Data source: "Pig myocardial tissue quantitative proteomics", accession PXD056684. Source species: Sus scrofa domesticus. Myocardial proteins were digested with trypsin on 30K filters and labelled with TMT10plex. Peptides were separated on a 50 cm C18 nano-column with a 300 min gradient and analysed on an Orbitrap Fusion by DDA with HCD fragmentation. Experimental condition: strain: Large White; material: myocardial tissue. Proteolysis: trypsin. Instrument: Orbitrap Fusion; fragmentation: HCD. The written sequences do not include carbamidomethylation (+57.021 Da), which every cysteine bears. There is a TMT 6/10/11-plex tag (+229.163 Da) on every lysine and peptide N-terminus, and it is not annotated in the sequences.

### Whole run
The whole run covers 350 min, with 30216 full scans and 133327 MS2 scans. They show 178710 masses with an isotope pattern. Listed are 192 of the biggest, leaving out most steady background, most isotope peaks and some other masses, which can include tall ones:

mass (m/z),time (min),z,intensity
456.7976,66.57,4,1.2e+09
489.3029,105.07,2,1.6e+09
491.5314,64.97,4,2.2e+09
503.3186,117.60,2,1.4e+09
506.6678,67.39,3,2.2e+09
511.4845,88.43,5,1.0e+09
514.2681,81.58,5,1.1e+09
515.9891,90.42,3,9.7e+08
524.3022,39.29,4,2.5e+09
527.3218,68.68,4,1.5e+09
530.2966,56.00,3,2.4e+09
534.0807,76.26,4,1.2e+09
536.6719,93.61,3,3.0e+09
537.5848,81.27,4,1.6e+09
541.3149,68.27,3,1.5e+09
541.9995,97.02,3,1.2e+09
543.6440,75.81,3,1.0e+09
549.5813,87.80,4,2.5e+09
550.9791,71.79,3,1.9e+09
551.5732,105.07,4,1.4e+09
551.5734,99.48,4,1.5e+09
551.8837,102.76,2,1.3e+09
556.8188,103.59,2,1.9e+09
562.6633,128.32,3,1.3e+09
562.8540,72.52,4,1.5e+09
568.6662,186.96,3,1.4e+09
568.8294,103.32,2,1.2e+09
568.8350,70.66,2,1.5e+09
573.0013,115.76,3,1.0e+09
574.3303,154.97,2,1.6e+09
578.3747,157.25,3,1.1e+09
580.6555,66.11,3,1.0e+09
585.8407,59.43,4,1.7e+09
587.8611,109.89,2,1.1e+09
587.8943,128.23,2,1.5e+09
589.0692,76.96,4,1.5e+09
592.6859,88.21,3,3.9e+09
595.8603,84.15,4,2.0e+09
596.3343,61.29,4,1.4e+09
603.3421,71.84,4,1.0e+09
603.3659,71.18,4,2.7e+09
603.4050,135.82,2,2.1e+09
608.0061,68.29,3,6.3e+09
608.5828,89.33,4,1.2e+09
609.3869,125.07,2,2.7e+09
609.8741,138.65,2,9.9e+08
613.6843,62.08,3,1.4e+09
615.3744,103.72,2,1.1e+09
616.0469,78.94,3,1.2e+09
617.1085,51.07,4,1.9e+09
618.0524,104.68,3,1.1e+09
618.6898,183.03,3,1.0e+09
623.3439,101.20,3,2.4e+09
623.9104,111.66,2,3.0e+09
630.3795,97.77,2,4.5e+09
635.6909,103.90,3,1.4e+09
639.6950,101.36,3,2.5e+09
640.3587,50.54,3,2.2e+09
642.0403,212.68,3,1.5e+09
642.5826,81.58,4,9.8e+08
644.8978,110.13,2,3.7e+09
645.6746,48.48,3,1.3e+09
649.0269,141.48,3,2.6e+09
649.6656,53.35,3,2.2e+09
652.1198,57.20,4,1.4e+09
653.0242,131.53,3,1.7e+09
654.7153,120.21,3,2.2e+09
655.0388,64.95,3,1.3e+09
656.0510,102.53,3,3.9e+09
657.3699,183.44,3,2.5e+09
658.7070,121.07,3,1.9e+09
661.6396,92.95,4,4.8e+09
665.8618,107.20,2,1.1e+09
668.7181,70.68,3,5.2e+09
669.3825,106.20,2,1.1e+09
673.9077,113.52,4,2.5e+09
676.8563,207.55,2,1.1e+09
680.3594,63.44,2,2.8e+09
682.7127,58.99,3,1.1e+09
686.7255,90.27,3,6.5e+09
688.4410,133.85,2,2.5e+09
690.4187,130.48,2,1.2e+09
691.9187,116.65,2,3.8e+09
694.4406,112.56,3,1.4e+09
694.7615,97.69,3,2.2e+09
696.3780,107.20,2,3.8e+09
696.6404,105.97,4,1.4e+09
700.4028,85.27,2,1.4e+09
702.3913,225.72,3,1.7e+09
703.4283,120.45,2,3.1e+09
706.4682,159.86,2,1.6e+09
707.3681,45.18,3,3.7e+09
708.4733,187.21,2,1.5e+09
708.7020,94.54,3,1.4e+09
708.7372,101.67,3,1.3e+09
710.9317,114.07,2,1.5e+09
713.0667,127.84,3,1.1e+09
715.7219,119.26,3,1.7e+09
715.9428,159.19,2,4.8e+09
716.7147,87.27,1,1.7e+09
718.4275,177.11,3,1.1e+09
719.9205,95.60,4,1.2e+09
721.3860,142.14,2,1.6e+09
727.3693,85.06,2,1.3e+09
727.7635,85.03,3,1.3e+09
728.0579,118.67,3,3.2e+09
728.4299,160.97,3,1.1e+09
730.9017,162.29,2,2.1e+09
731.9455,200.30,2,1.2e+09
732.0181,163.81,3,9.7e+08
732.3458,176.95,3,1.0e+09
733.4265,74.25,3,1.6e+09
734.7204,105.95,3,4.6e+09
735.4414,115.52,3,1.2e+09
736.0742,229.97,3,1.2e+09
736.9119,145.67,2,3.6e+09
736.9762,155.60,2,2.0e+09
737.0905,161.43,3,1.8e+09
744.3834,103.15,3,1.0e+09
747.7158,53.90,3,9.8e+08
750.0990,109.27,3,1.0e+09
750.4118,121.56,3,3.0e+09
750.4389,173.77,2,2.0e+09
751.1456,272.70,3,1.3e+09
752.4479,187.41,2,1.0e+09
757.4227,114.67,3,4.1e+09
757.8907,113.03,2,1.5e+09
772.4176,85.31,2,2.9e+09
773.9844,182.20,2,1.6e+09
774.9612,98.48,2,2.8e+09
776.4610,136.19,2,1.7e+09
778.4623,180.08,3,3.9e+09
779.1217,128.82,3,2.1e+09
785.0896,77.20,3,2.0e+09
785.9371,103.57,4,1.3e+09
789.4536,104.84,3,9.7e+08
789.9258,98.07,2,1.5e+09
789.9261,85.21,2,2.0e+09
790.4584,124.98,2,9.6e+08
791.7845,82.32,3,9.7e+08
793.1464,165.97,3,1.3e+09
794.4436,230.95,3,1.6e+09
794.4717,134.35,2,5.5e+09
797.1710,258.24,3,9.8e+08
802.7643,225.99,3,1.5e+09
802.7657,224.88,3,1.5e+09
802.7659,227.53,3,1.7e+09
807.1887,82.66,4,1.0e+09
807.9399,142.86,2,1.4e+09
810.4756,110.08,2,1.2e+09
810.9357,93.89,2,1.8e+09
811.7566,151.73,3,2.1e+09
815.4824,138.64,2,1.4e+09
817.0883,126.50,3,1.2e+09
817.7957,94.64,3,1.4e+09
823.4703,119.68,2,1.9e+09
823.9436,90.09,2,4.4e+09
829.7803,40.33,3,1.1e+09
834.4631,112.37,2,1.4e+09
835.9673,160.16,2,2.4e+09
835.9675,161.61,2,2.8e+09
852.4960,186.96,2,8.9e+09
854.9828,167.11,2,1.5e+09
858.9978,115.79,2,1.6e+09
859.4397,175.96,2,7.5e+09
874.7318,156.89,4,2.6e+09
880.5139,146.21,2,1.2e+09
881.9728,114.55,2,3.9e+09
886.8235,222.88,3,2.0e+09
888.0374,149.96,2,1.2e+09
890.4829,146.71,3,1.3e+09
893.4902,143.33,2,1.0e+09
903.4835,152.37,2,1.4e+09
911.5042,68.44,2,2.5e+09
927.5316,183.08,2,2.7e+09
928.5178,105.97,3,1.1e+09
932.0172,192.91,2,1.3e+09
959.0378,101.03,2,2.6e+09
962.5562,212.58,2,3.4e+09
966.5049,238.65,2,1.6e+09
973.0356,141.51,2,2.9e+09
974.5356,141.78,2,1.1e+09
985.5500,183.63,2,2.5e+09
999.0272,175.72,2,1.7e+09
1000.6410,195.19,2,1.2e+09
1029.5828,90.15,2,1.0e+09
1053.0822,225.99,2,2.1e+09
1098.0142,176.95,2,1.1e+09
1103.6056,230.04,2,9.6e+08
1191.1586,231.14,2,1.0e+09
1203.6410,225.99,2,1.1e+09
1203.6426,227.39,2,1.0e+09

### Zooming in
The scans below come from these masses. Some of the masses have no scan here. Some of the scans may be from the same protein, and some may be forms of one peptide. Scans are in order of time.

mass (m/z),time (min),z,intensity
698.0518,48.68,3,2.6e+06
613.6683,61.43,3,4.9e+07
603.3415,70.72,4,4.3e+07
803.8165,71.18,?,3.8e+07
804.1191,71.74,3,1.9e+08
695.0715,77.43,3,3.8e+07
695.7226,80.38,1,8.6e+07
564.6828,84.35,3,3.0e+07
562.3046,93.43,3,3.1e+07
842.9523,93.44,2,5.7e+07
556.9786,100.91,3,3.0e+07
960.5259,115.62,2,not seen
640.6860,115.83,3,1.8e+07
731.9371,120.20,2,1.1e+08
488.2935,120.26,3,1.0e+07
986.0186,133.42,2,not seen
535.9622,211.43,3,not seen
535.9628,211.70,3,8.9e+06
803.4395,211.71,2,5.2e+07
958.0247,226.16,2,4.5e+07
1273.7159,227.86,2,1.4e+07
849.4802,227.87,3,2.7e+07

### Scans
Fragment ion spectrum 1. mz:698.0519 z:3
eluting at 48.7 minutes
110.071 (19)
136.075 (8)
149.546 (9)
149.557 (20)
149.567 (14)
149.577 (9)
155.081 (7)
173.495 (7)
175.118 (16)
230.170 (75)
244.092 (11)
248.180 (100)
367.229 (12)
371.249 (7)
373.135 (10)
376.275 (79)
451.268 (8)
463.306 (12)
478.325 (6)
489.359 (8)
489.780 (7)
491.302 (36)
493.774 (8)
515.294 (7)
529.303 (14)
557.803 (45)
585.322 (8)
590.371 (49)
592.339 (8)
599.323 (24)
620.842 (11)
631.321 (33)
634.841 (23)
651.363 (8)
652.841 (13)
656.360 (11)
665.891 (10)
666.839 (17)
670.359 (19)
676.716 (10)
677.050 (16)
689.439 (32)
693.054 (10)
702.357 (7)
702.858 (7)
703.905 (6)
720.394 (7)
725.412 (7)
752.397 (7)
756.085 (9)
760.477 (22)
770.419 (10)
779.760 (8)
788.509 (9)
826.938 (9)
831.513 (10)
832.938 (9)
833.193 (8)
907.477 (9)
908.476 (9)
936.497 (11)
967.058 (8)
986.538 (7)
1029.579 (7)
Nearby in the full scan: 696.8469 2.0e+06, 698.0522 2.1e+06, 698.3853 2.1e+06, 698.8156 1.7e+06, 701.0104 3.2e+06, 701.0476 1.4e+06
Assigned peaks:
376.275: y(1) +K
491.302: y(2) +D
590.371: y(3) +V
689.439: y(4) +V
760.477: y(5) +A
831.513: y(6) +A
489.780: y(7)(2+) +M(ox)
986.538: b(7)
493.774: b(7)(2+)
557.803: b(9)(2+) +AG
631.321: b(10)(2+) +M(ox)
666.839: b(11)(2+) +A
702.357: b(12)(2+) +A
676.716: prec-CH4SO(3+)
230.170: tag ion
677.050: prec-CH4SO(3+) iso1
702.858: b(12)(2+) iso1
Candidate sequences:
* RAAQLCGAGM(ox)AAVVDK - 0.99

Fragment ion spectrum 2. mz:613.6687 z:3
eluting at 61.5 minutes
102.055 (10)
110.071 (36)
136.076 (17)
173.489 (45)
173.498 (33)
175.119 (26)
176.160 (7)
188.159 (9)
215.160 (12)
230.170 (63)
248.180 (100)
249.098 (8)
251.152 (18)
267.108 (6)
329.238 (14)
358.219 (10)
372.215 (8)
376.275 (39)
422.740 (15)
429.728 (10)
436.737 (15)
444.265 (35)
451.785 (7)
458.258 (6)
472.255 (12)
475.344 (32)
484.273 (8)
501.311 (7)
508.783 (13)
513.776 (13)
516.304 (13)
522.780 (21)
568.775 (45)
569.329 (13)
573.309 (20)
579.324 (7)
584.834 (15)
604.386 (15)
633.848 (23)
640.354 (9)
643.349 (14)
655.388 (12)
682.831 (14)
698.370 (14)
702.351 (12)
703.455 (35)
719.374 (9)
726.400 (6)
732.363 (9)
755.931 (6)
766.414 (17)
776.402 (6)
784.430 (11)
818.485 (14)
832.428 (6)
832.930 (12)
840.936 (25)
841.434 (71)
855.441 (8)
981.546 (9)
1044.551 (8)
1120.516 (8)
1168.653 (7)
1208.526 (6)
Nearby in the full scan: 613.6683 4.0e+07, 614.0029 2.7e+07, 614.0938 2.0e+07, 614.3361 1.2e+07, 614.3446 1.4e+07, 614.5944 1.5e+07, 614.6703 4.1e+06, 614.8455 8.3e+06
Assigned peaks:
376.275: y(1) +K
475.344: y(2) +V
604.386: y(3) +E
703.455: y(4) +V
818.485: y(5) +D
981.546: y(6) +Y
569.329: y(7)(2+) +R
633.848: y(8)(2+) +E
698.370: y(9)(2+) +E
329.238: b(1) +V
444.265: b(2) +D
573.309: b(3) +E
702.351: b(4) +E
429.728: b(5)(2+) +R
568.775: b(7)(2+) +YD
682.831: b(9)(2+) +VE
732.363: b(10)(2+) +V
102.055: Imm-E
136.076: Imm-Y
230.170: tag ion
Candidate sequences:
* VDEERYDVEVK - 0.99

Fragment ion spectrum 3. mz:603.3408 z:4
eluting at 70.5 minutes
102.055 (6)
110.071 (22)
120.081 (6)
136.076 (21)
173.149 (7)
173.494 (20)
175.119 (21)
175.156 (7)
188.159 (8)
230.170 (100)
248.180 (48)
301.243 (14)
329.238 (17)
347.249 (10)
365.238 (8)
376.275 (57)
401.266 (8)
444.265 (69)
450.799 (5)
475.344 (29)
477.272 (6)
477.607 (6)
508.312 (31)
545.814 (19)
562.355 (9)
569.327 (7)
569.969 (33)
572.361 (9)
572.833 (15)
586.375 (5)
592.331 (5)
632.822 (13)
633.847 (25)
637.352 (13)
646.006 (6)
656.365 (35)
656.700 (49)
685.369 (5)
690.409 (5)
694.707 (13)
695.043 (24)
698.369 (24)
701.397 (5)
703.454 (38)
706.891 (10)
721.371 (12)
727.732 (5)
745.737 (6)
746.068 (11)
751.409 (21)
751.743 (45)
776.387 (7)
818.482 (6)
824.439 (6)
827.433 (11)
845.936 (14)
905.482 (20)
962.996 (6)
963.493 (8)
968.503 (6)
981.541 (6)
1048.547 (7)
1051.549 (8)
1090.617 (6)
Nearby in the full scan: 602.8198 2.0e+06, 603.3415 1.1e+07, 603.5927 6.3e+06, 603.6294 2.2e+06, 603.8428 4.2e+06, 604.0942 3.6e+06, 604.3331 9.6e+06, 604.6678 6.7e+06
Relative to scan 2, this peptide measures about 571.35 Da heavier. Shared peaks include scan 2's y(1), y(2), y(4), y(5), y(6), y(7)(2+), y(8)(2+) and y(9)(2+). Shifted by that mass, divided by the ion's charge: scan 2's b(9)(2+) to 968.503 (b(12)(2+) here).
Assigned peaks:
376.275: y(1) +K
475.344: y(2) +V
703.454: y(4) +VE
818.482: y(5) +D
981.541: y(6) +Y
569.327: y(7)(2+) +R
633.847: y(8)(2+) +E
698.369: y(9)(2+) +E
656.365: y(12)(3+) +KVD
694.707: y(13)(3+) +D
329.238: b(1) +V
444.265: b(2) +D
401.266: b(3)(2+) +K
450.799: b(4)(2+) +V
508.312: b(5)(2+) +D
572.833: b(6)(2+) +E
637.352: b(7)(2+) +E
477.272: b(8)(3+) +R
569.969: b(10)(3+) +YD
968.503: b(12)(2+) +VE
646.006: b(12)(3+)
586.375: y(3)-H2O
706.891: b(8)-NH3(2+)
845.936: b(10)-NH3(2+)
301.243: a(1)
572.361: internal DKV
701.397: internal KVDE
102.055: Imm-E
136.076: Imm-Y
230.170: tag ion
477.607: b(8)(3+) iso1
656.700: y(12)(3+) iso1
695.043: y(13)(3+) iso1
Candidate sequences:
* VDKVDEERYDVEVK - 0.99

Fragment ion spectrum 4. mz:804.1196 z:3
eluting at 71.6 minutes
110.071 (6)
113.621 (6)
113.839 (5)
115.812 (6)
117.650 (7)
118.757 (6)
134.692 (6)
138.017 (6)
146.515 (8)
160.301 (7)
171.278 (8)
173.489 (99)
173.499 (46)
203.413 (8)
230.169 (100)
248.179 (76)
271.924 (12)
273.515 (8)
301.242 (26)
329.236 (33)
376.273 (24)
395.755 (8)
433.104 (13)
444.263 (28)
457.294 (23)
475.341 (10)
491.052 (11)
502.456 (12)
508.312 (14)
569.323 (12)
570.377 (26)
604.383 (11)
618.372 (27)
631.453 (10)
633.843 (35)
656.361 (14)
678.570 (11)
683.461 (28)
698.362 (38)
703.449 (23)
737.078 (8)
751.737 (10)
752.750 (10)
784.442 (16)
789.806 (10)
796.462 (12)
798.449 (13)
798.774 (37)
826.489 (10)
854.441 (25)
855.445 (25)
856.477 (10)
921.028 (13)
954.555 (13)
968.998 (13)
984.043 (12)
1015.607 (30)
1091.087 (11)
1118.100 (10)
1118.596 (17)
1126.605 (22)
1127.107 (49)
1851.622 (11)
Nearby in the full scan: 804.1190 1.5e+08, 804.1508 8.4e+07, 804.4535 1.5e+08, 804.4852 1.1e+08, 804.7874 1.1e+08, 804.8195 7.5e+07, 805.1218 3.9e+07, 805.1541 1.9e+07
Same neutral mass as scan 3, at another charge. Shared peaks include that scan's b(5)(2+), y(1), y(2), y(4), y(7)(2+), y(8)(2+), y(9)(2+) and y(12)(3+).
Assigned peaks:
376.273: y(1) +K
475.341: y(2) +V
604.383: y(3) +E
703.449: y(4) +V
569.323: y(7)(2+) +RYD
633.843: y(8)(2+) +E
698.362: y(9)(2+) +E
984.043: y(12)(2+) +KVD
656.361: y(12)(3+)
329.236: b(1) +V
444.263: b(2) +D
1015.607: b(5) +KVD
508.312: b(5)(2+)
854.441: b(10)(2+)
301.242: a(1)
230.169: tag ion
Candidate sequences:
* VDKVDEERYDVEVK - 0.99

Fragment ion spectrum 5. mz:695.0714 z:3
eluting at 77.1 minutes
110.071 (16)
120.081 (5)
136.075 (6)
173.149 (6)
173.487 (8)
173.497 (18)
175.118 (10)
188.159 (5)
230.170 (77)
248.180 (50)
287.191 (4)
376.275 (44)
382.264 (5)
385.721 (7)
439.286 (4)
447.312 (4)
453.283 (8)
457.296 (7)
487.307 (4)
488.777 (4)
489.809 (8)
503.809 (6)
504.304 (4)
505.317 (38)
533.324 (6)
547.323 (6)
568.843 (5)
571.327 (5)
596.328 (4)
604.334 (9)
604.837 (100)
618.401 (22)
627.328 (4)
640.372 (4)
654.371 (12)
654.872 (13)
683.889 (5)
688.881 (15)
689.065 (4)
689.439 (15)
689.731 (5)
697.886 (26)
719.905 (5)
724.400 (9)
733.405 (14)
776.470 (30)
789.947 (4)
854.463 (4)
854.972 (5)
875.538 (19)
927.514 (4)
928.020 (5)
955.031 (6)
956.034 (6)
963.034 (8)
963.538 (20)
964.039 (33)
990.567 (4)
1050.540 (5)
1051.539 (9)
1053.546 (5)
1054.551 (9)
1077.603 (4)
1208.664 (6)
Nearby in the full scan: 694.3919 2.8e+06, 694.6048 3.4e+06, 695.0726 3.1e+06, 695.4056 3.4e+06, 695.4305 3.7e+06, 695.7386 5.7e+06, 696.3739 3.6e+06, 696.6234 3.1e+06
Assigned peaks:
376.275: y(1) +K
505.317: y(2) +E
618.401: y(3) +I
689.439: y(4) +A
776.470: y(5) +S
875.538: y(6) +V
990.567: y(7) +D
1077.603: y(8) +S
287.191: b(1) +G
453.283: b(4)(2+) +KFN
503.809: b(5)(2+) +T
547.323: b(6)(2+) +S
1208.664: b(7) +D
604.837: b(7)(2+)
654.371: b(8)(2+) +V
697.886: b(9)(2+) +S
733.405: b(10)(2+) +A
789.947: b(11)(2+) +I
854.463: b(12)(2+) +E
487.307: y(2)-H2O
596.328: b(7)-NH3(2+)
688.881: b(9)-H2O(2+)
724.400: b(10)-H2O(2+)
689.065: prec-H2O(3+)
120.081: Imm-F
230.170: tag ion
654.872: b(8)(2+) iso1
854.972: b(12)(2+) iso1
Candidate sequences:
* GKFNTSDVSAIEK - 0.99

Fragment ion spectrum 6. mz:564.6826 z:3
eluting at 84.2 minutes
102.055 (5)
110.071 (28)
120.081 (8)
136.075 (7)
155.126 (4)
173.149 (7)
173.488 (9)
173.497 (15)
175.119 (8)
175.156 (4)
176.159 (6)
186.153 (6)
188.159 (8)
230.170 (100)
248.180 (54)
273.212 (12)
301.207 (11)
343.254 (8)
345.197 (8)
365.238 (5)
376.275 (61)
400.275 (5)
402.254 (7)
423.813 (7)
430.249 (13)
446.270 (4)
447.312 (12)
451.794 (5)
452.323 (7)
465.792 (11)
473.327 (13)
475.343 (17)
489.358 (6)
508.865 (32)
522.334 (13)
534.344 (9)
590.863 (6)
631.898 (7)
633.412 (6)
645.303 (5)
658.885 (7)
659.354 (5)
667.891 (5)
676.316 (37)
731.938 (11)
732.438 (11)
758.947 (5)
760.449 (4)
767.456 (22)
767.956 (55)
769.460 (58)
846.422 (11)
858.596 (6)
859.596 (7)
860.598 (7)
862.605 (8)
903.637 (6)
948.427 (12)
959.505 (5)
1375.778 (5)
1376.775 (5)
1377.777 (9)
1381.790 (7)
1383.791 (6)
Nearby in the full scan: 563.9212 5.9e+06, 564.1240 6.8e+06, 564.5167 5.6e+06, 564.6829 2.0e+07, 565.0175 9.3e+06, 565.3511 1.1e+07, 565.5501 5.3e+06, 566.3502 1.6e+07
Assigned peaks:
376.275: y(1) +K
423.813: y(3)(2+) +LK
903.637: y(4) +G
452.323: y(4)(2+)
508.865: y(5)(2+) +L
631.898: y(7)(2+) +MD
301.207: b(1) +A
430.249: b(2) +E
676.316: b(4) +MD
846.422: b(6) +LG
959.505: b(7) +L
658.885: b(8)(2+) +K
273.212: a(1)
402.254: a(2)
102.055: Imm-E
230.170: tag ion
Candidate sequences:
* AEMDLGLKK - 0.99

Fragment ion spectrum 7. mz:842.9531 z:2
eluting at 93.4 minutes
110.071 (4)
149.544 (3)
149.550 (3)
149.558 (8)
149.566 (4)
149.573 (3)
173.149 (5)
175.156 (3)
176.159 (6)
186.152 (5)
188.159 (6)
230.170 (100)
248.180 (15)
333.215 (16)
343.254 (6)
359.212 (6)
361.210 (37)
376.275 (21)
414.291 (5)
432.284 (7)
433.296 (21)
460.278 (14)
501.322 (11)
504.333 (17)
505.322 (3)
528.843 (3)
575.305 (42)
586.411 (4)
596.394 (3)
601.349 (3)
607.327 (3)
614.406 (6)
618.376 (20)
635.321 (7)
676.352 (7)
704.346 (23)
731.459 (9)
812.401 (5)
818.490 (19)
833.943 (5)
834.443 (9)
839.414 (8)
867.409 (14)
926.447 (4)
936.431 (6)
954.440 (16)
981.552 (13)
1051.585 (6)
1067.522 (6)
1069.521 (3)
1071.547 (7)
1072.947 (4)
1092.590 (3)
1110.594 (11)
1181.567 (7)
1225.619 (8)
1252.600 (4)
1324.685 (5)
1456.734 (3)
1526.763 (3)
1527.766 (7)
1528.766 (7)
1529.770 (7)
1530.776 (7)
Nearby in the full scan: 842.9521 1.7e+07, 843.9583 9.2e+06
Assigned peaks:
376.275: y(1) +K
433.296: y(2) +G
504.333: y(3) +A
618.376: y(4) +N
731.459: y(5) +L
818.490: y(6) +S
981.552: y(7) +Y
1110.594: y(8) +E
1225.619: y(9) +D
1324.685: y(10) +V
361.210: b(1) +M
460.278: b(2) +V
575.305: b(3) +D
704.346: b(4) +E
867.409: b(5) +Y
954.440: b(6) +S
1067.522: b(7) +L
1181.567: b(8) +N
1252.600: b(9) +A
601.349: y(4)-NH3
1092.590: y(8)-H2O
936.431: b(6)-H2O
333.215: a(1)
432.284: a(2)
676.352: a(4)
839.414: a(5)
926.447: a(6)
833.943: prec-H2O(2+)
834.443: prec-NH3(2+)
230.170: tag ion
Candidate sequences:
* MVDEYSLNAGK - 0.99

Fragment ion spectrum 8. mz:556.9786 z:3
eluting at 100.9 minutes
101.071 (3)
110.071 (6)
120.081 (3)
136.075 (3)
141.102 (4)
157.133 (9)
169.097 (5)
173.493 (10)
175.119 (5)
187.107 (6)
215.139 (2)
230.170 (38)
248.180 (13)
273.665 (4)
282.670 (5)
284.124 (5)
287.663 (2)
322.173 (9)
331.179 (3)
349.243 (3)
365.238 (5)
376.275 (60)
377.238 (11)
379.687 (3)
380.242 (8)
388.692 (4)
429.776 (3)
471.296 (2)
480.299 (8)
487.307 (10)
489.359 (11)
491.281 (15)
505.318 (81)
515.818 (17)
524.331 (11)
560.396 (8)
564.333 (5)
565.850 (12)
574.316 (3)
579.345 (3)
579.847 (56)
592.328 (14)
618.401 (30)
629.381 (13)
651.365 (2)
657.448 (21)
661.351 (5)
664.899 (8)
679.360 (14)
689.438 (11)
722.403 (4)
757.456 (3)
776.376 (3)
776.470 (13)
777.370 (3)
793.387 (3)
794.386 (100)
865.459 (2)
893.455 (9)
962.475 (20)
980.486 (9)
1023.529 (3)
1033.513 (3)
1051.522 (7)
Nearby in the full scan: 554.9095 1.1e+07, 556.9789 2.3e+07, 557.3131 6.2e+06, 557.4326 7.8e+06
Compared with scan 5, the neutral mass is about 414.28 Da lighter. The peaks in common include scan 5's y(1), y(2), y(3), y(4) and y(5). Shifted by that mass: that scan's b(7) to 794.386 (b(5) here).
Assigned peaks:
376.275: y(1) +K
505.318: y(2) +E
618.401: y(3) +I
689.438: y(4) +A
776.470: y(5) +S
377.238: b(1) +F
491.281: b(2) +N
592.328: b(3) +T
679.360: b(4) +S
794.386: b(5) +D
893.455: b(6) +V
980.486: b(7) +S
1051.522: b(8) +A
487.307: y(2)-H2O
574.316: b(3)-H2O
661.351: b(4)-H2O
776.376: b(5)-H2O
962.475: b(7)-H2O
1033.513: b(8)-H2O
349.243: a(1)
564.333: a(3)
651.365: a(4)
865.459: a(6)
1023.529: a(8)
169.097: internal VS-H2O
187.107: internal VS
120.081: Imm-F
230.170: tag ion
Candidate sequences:
* FNTSDVSAIEK - 0.99

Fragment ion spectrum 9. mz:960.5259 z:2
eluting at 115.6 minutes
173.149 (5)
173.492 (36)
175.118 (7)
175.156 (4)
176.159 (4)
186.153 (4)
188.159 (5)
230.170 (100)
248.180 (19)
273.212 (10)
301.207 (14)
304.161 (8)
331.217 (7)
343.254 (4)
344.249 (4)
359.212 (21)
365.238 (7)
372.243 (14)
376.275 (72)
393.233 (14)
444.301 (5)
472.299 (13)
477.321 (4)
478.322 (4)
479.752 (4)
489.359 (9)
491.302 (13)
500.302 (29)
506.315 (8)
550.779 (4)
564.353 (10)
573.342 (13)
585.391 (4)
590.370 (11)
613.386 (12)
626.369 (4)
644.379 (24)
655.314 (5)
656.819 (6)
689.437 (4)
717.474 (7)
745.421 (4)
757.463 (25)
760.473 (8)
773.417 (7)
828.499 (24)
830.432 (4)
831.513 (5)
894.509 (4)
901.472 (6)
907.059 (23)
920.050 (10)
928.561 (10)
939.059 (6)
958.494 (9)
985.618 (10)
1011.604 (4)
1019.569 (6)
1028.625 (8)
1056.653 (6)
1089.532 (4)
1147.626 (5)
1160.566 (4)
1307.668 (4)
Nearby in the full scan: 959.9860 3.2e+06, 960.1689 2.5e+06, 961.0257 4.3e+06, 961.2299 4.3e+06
Relative to scan 1, this peptide measures about 172.10 Da lighter. Shared peaks include scan 1's y(1), y(2), y(3), y(4), y(5) and y(6).
Assigned peaks:
376.275: y(1) +K
491.302: y(2) +D
590.370: y(3) +V
689.437: y(4) +V
760.473: y(5) +A
831.513: y(6) +A
1019.569: y(8) +GM
1147.626: y(10) +GA
1307.668: y(11) +C
301.207: b(1) +A
372.243: b(2) +A
500.302: b(3) +Q
613.386: b(4) +L
773.417: b(5) +C
830.432: b(6) +G
901.472: b(7) +A
958.494: b(8) +G
1089.532: b(9) +M
1160.566: b(10) +A
573.342: y(3)-NH3
273.212: a(1)
344.249: a(2)
585.391: a(4)
745.421: a(5)
230.170: tag ion
Candidate sequences:
* AAQLCGAGMAAVVDK - 0.99

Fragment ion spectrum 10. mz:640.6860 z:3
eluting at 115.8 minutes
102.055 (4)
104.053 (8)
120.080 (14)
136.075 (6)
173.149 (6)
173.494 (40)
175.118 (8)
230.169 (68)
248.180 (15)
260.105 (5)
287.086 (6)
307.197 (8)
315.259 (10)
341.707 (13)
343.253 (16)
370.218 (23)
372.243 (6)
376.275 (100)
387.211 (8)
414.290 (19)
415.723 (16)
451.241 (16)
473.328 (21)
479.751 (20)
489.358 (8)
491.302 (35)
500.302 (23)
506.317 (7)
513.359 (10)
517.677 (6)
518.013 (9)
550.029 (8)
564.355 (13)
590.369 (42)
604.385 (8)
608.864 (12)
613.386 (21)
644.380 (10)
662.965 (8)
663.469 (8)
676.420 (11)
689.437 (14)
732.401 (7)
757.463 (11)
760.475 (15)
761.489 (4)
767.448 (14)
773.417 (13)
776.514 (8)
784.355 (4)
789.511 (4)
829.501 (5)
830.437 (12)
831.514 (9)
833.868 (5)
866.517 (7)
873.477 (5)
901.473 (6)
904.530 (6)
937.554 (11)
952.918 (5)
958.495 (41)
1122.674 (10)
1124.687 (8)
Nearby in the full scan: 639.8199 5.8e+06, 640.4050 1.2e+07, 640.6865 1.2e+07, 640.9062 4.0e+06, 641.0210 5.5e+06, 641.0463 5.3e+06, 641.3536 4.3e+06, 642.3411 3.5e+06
Same neutral mass as scan 9, at another charge and at about the same time. Shared peaks include scan 9's b(7), b(8), y(1), y(2), y(3), y(4), y(5) and y(6).
Assigned peaks:
376.275: y(1) +K
491.302: y(2) +D
590.369: y(3) +V
689.437: y(4) +V
760.475: y(5) +A
831.514: y(6) +A
372.243: b(2) +AA
500.302: b(3) +Q
613.386: b(4) +L
773.417: b(5) +C
830.437: b(6) +G
901.473: b(7) +A
958.495: b(8) +G
873.477: a(7)
260.105: internal AGM
104.053: Imm-M
230.169: tag ion
Candidate sequences:
* AAQLCGAGMAAVVDK - 0.99

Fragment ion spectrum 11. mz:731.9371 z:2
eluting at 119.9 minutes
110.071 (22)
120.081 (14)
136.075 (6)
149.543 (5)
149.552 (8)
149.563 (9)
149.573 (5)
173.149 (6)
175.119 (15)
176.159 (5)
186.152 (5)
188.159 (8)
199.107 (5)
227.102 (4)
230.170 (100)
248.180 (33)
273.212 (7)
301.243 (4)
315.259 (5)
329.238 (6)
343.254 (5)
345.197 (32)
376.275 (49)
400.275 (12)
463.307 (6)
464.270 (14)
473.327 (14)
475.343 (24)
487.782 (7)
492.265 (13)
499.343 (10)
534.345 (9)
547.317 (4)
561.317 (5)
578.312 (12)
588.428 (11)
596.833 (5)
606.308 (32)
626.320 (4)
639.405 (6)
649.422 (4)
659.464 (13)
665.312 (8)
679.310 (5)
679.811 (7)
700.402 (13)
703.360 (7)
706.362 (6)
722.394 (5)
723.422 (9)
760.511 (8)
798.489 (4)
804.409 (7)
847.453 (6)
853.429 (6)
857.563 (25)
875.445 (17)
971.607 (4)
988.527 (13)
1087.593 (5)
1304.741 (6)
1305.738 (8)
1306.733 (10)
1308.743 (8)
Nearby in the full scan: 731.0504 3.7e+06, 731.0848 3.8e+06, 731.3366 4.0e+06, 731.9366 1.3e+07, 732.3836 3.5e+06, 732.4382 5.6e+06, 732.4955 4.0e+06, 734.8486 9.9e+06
Assigned peaks:
376.275: y(1) +K
475.343: y(2) +V
588.428: y(3) +I
659.464: y(4) +A
760.511: y(5) +T
857.563: y(6) +P
971.607: y(7) +N
345.197: b(1) +D
492.265: b(2) +F
606.308: b(3) +N
703.360: b(4) +P
804.409: b(5) +T
875.445: b(6) +A
988.527: b(7) +I
1087.593: b(8) +V
464.270: a(2)
578.312: a(3)
847.453: a(6)
723.422: prec-NH3(2+)
199.107: internal PT
120.081: Imm-F
230.170: tag ion
Candidate sequences:
* DFNPTAIVK - 0.99

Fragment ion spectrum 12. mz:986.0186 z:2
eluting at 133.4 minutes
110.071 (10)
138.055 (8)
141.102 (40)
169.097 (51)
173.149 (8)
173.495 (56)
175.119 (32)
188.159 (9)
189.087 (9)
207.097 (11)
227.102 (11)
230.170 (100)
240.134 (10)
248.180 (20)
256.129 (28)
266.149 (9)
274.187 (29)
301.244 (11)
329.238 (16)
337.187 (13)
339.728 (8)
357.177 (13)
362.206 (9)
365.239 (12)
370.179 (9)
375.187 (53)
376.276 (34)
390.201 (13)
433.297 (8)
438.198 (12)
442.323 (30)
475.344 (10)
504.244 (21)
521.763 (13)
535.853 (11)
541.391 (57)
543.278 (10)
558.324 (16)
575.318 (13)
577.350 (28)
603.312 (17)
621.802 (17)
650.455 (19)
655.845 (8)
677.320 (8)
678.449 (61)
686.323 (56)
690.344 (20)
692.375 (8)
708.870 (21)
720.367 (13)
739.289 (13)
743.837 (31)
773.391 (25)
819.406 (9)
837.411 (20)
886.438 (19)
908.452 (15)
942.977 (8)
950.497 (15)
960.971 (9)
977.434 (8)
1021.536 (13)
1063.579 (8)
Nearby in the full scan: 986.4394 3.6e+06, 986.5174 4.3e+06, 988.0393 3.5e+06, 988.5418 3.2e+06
Assigned peaks:
376.276: y(1) +K
433.297: y(2) +G
577.350: y(4) +GS
692.375: y(5) +D
908.452: y(7) +SE
1021.536: y(8) +L
390.201: b(1) +C
504.244: b(2) +N
603.312: b(3) +V
690.344: b(4) +S
837.411: b(5) +F
950.497: b(6) +L
1063.579: b(7) +L
819.406: b(5)-H2O
362.206: a(1)
575.318: a(3)
230.170: tag ion
Candidate sequences:
* CNVSFLLSEDGSGK - 0.99

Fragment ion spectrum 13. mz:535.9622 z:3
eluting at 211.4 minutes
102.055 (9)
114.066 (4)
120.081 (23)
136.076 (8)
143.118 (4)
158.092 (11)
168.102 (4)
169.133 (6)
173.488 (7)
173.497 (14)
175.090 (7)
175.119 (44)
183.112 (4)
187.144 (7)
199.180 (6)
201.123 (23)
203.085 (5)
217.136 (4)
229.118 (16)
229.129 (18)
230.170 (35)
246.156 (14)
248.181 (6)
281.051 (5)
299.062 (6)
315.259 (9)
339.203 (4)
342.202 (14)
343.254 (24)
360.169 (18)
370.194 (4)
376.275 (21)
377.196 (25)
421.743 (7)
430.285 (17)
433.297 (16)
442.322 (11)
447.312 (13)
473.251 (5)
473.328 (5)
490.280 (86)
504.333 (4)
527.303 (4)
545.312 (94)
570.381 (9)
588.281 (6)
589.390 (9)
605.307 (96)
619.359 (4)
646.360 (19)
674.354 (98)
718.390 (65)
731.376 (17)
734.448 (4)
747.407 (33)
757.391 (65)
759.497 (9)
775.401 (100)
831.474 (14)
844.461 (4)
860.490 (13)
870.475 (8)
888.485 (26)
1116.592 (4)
Assigned peaks:
175.119: y(1) +R
246.156: y(2) +A
377.196: y(3) +M
490.280: y(4) +I
605.307: y(5) +D
718.390: y(6) +L
831.474: y(7) +L
343.254: b(1) +L
430.285: b(2) +S
545.312: b(3) +D
674.354: b(4) +E
775.401: b(5) +T
888.485: b(6) +L
1116.592: b(8) +LD
158.092: y(1)-NH3
229.129: y(2)-NH3
360.169: y(3)-NH3
473.251: y(4)-NH3
588.281: y(5)-NH3
527.303: b(3)-H2O
757.391: b(5)-H2O
870.475: b(6)-H2O
315.259: a(1)
646.360: a(4)
747.407: a(5)
860.490: a(6)
175.090: internal MA-CO
201.123: internal LD-CO
203.085: internal MA
229.118: internal LD
342.202: internal LLD
102.055: Imm-E
230.170: tag ion
Candidate sequences:
* LSDETLLDIMAR - 0.99

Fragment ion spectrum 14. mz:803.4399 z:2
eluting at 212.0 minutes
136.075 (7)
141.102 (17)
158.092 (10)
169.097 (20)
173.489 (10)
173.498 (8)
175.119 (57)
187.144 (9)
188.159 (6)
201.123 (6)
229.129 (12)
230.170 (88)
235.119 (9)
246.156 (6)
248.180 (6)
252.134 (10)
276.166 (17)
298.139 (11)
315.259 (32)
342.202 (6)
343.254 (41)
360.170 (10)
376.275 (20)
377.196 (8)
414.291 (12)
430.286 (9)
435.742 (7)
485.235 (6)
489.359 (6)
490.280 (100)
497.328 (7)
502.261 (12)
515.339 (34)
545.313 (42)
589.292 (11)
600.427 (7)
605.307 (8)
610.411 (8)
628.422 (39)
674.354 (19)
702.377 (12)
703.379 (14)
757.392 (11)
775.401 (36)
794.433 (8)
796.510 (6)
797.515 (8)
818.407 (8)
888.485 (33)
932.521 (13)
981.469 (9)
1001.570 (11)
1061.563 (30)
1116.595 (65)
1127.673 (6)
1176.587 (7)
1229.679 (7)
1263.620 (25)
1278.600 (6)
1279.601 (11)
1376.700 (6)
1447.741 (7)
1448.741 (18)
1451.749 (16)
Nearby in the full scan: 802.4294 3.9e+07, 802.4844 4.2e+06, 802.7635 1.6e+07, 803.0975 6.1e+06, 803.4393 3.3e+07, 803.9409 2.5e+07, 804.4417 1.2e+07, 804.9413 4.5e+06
Same neutral mass as scan 13, at another charge. Recurring here: scan 13's b(5), b(6), b(8), y(1), y(2), y(3), y(4) and y(5).
Assigned peaks:
175.119: y(1) +R
246.156: y(2) +A
377.196: y(3) +M
490.280: y(4) +I
605.307: y(5) +D
932.521: y(8) +TLL
1061.563: y(9) +E
1176.587: y(10) +D
1263.620: y(11) +S
343.254: b(1) +L
430.286: b(2) +S
545.313: b(3) +D
674.354: b(4) +E
775.401: b(5) +T
888.485: b(6) +L
1001.570: b(7) +L
1116.595: b(8) +D
1229.679: b(9) +I
158.092: y(1)-NH3
229.129: y(2)-NH3
360.170: y(3)-NH3
757.392: b(5)-H2O
315.259: a(1)
794.433: prec-H2O(2+)
342.202: internal LLD
230.170: tag ion
Candidate sequences:
* LSDETLLDIMAR - 0.99

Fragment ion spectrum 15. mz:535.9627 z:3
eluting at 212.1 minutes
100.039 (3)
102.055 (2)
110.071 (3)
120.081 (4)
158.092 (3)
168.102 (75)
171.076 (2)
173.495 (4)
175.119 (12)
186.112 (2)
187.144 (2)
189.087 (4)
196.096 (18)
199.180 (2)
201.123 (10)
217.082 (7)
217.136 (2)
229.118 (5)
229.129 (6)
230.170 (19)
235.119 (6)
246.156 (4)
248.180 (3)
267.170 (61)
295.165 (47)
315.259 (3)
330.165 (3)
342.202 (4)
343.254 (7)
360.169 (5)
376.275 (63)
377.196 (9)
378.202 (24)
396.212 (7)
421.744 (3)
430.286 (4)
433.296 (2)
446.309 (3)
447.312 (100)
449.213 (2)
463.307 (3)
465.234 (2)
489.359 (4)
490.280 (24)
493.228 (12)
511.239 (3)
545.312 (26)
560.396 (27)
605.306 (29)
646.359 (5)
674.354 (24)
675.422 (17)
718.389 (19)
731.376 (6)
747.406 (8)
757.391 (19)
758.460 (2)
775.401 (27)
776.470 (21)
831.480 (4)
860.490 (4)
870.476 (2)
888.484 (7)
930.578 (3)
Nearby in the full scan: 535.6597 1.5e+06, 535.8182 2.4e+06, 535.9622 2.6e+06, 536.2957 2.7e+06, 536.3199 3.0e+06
Same neutral mass as scan 14, at another charge and at about the same time. The peaks in common include scan 14's b(4), b(5), b(6), y(1), y(2), y(3), y(4) and y(5).
Assigned peaks:
175.119: y(1) +R
246.156: y(2) +A
377.196: y(3) +M
490.280: y(4) +I
605.306: y(5) +D
718.389: y(6) +L
831.480: y(7) +L
343.254: b(1) +L
430.286: b(2) +S
545.312: b(3) +D
674.354: b(4) +E
775.401: b(5) +T
888.484: b(6) +L
158.092: y(1)-NH3
229.129: y(2)-NH3
360.169: y(3)-NH3
757.391: b(5)-H2O
870.476: b(6)-H2O
315.259: a(1)
646.359: a(4)
747.406: a(5)
860.490: a(6)
342.202: internal LLD
102.055: Imm-E
230.170: tag ion
Candidate sequences:
* LSDETLLDIMAR - 0.99

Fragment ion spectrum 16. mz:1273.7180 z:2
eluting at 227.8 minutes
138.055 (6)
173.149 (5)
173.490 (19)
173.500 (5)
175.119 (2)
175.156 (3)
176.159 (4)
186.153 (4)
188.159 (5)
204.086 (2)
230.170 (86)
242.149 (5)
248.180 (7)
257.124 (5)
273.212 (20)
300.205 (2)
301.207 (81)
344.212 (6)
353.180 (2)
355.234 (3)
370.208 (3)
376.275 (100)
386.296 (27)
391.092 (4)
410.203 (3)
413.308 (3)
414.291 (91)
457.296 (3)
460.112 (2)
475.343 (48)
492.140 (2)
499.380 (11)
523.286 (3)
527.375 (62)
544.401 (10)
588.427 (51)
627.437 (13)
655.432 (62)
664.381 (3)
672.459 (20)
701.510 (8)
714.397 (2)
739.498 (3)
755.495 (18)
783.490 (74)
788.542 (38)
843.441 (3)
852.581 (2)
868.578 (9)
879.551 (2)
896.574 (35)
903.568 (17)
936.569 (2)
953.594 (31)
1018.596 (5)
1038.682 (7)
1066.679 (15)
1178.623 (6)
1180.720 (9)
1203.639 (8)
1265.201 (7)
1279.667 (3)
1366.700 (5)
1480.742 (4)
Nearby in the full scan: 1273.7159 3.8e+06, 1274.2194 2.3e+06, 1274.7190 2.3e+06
Assigned peaks:
376.275: y(1) +K
475.343: y(2) +V
588.427: y(3) +L
701.510: y(4) +I
788.542: y(5) +S
903.568: y(6) +D
1018.596: y(7) +D
1178.623: y(8) +C
1279.667: y(9) +T
1366.700: y(10) +S
1480.742: y(11) +N
301.207: b(1) +A
414.291: b(2) +I
527.375: b(3) +L
655.432: b(4) +Q
783.490: b(5) +Q
896.574: b(6) +L
953.594: b(7) +G
1066.679: b(8) +L
1180.720: b(9) +N
879.551: b(6)-NH3
936.569: b(7)-NH3
273.212: a(1)
386.296: a(2)
499.380: a(3)
627.437: a(4)
755.495: a(5)
868.578: a(6)
1038.682: a(8)
1265.201: prec-NH3(2+)
242.149: internal LQ
257.124: internal QQ
355.234: internal ILQ
370.208: internal LQQ
391.092: internal CDD
492.140: internal TCDD
230.170: tag ion
Candidate sequences:
* AILQQLGLNSTCDDSILVK - 0.99

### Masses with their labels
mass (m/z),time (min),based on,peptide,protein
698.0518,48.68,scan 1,RAAQLCGAGM(ox)AAVVDK,HKDC1
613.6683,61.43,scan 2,VDEERYDVEVK,a variant or close relative of TNNI3
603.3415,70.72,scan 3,VDKVDEERYDVEVK,a variant or close relative of TNNI3
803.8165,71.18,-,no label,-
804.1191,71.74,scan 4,VDKVDEERYDVEVK,a variant or close relative of TNNI3
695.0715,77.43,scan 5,GKFNTSDVSAIEK,HKDC1
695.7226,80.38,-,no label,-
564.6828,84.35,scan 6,AEMDLGLKK,HKDC1
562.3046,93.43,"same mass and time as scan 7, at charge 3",MVDEYSLNAGK,HKDC1
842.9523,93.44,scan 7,MVDEYSLNAGK,HKDC1
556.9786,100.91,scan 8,FNTSDVSAIEK,HKDC1
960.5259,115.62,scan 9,AAQLCGAGMAAVVDK,HKDC1
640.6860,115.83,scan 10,AAQLCGAGMAAVVDK,HKDC1
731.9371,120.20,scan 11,DFNPTAIVK,HKDC1
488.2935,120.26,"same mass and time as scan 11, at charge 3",DFNPTAIVK,HKDC1
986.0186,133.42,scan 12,CNVSFLLSEDGSGK,HKDC1
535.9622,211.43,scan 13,LSDETLLDIMAR,HKDC1
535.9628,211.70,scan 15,LSDETLLDIMAR,HKDC1
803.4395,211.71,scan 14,LSDETLLDIMAR,HKDC1
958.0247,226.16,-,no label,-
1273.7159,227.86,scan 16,AILQQLGLNSTCDDSILVK,HKDC1
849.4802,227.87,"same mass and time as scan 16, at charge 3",AILQQLGLNSTCDDSILVK,HKDC1

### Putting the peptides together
- Scans 1, 5, 6, 7, 8, 9, 10, 11, 12, 13, 14, 15 and 16: 10 peptides of Hexokinase-2 (HKDC1, A0A8D0YV73). These scans cover residues 31-42, 54-62, 332-344, 493-501, 828-838, 902-920, 929-944 and 986-999 of its 1016 residues.
- Scans 2, 3 and 4: 2 peptides of Troponin I, cardiac muscle (TNNI3, A0A8D1N9E9) or of its close relatives.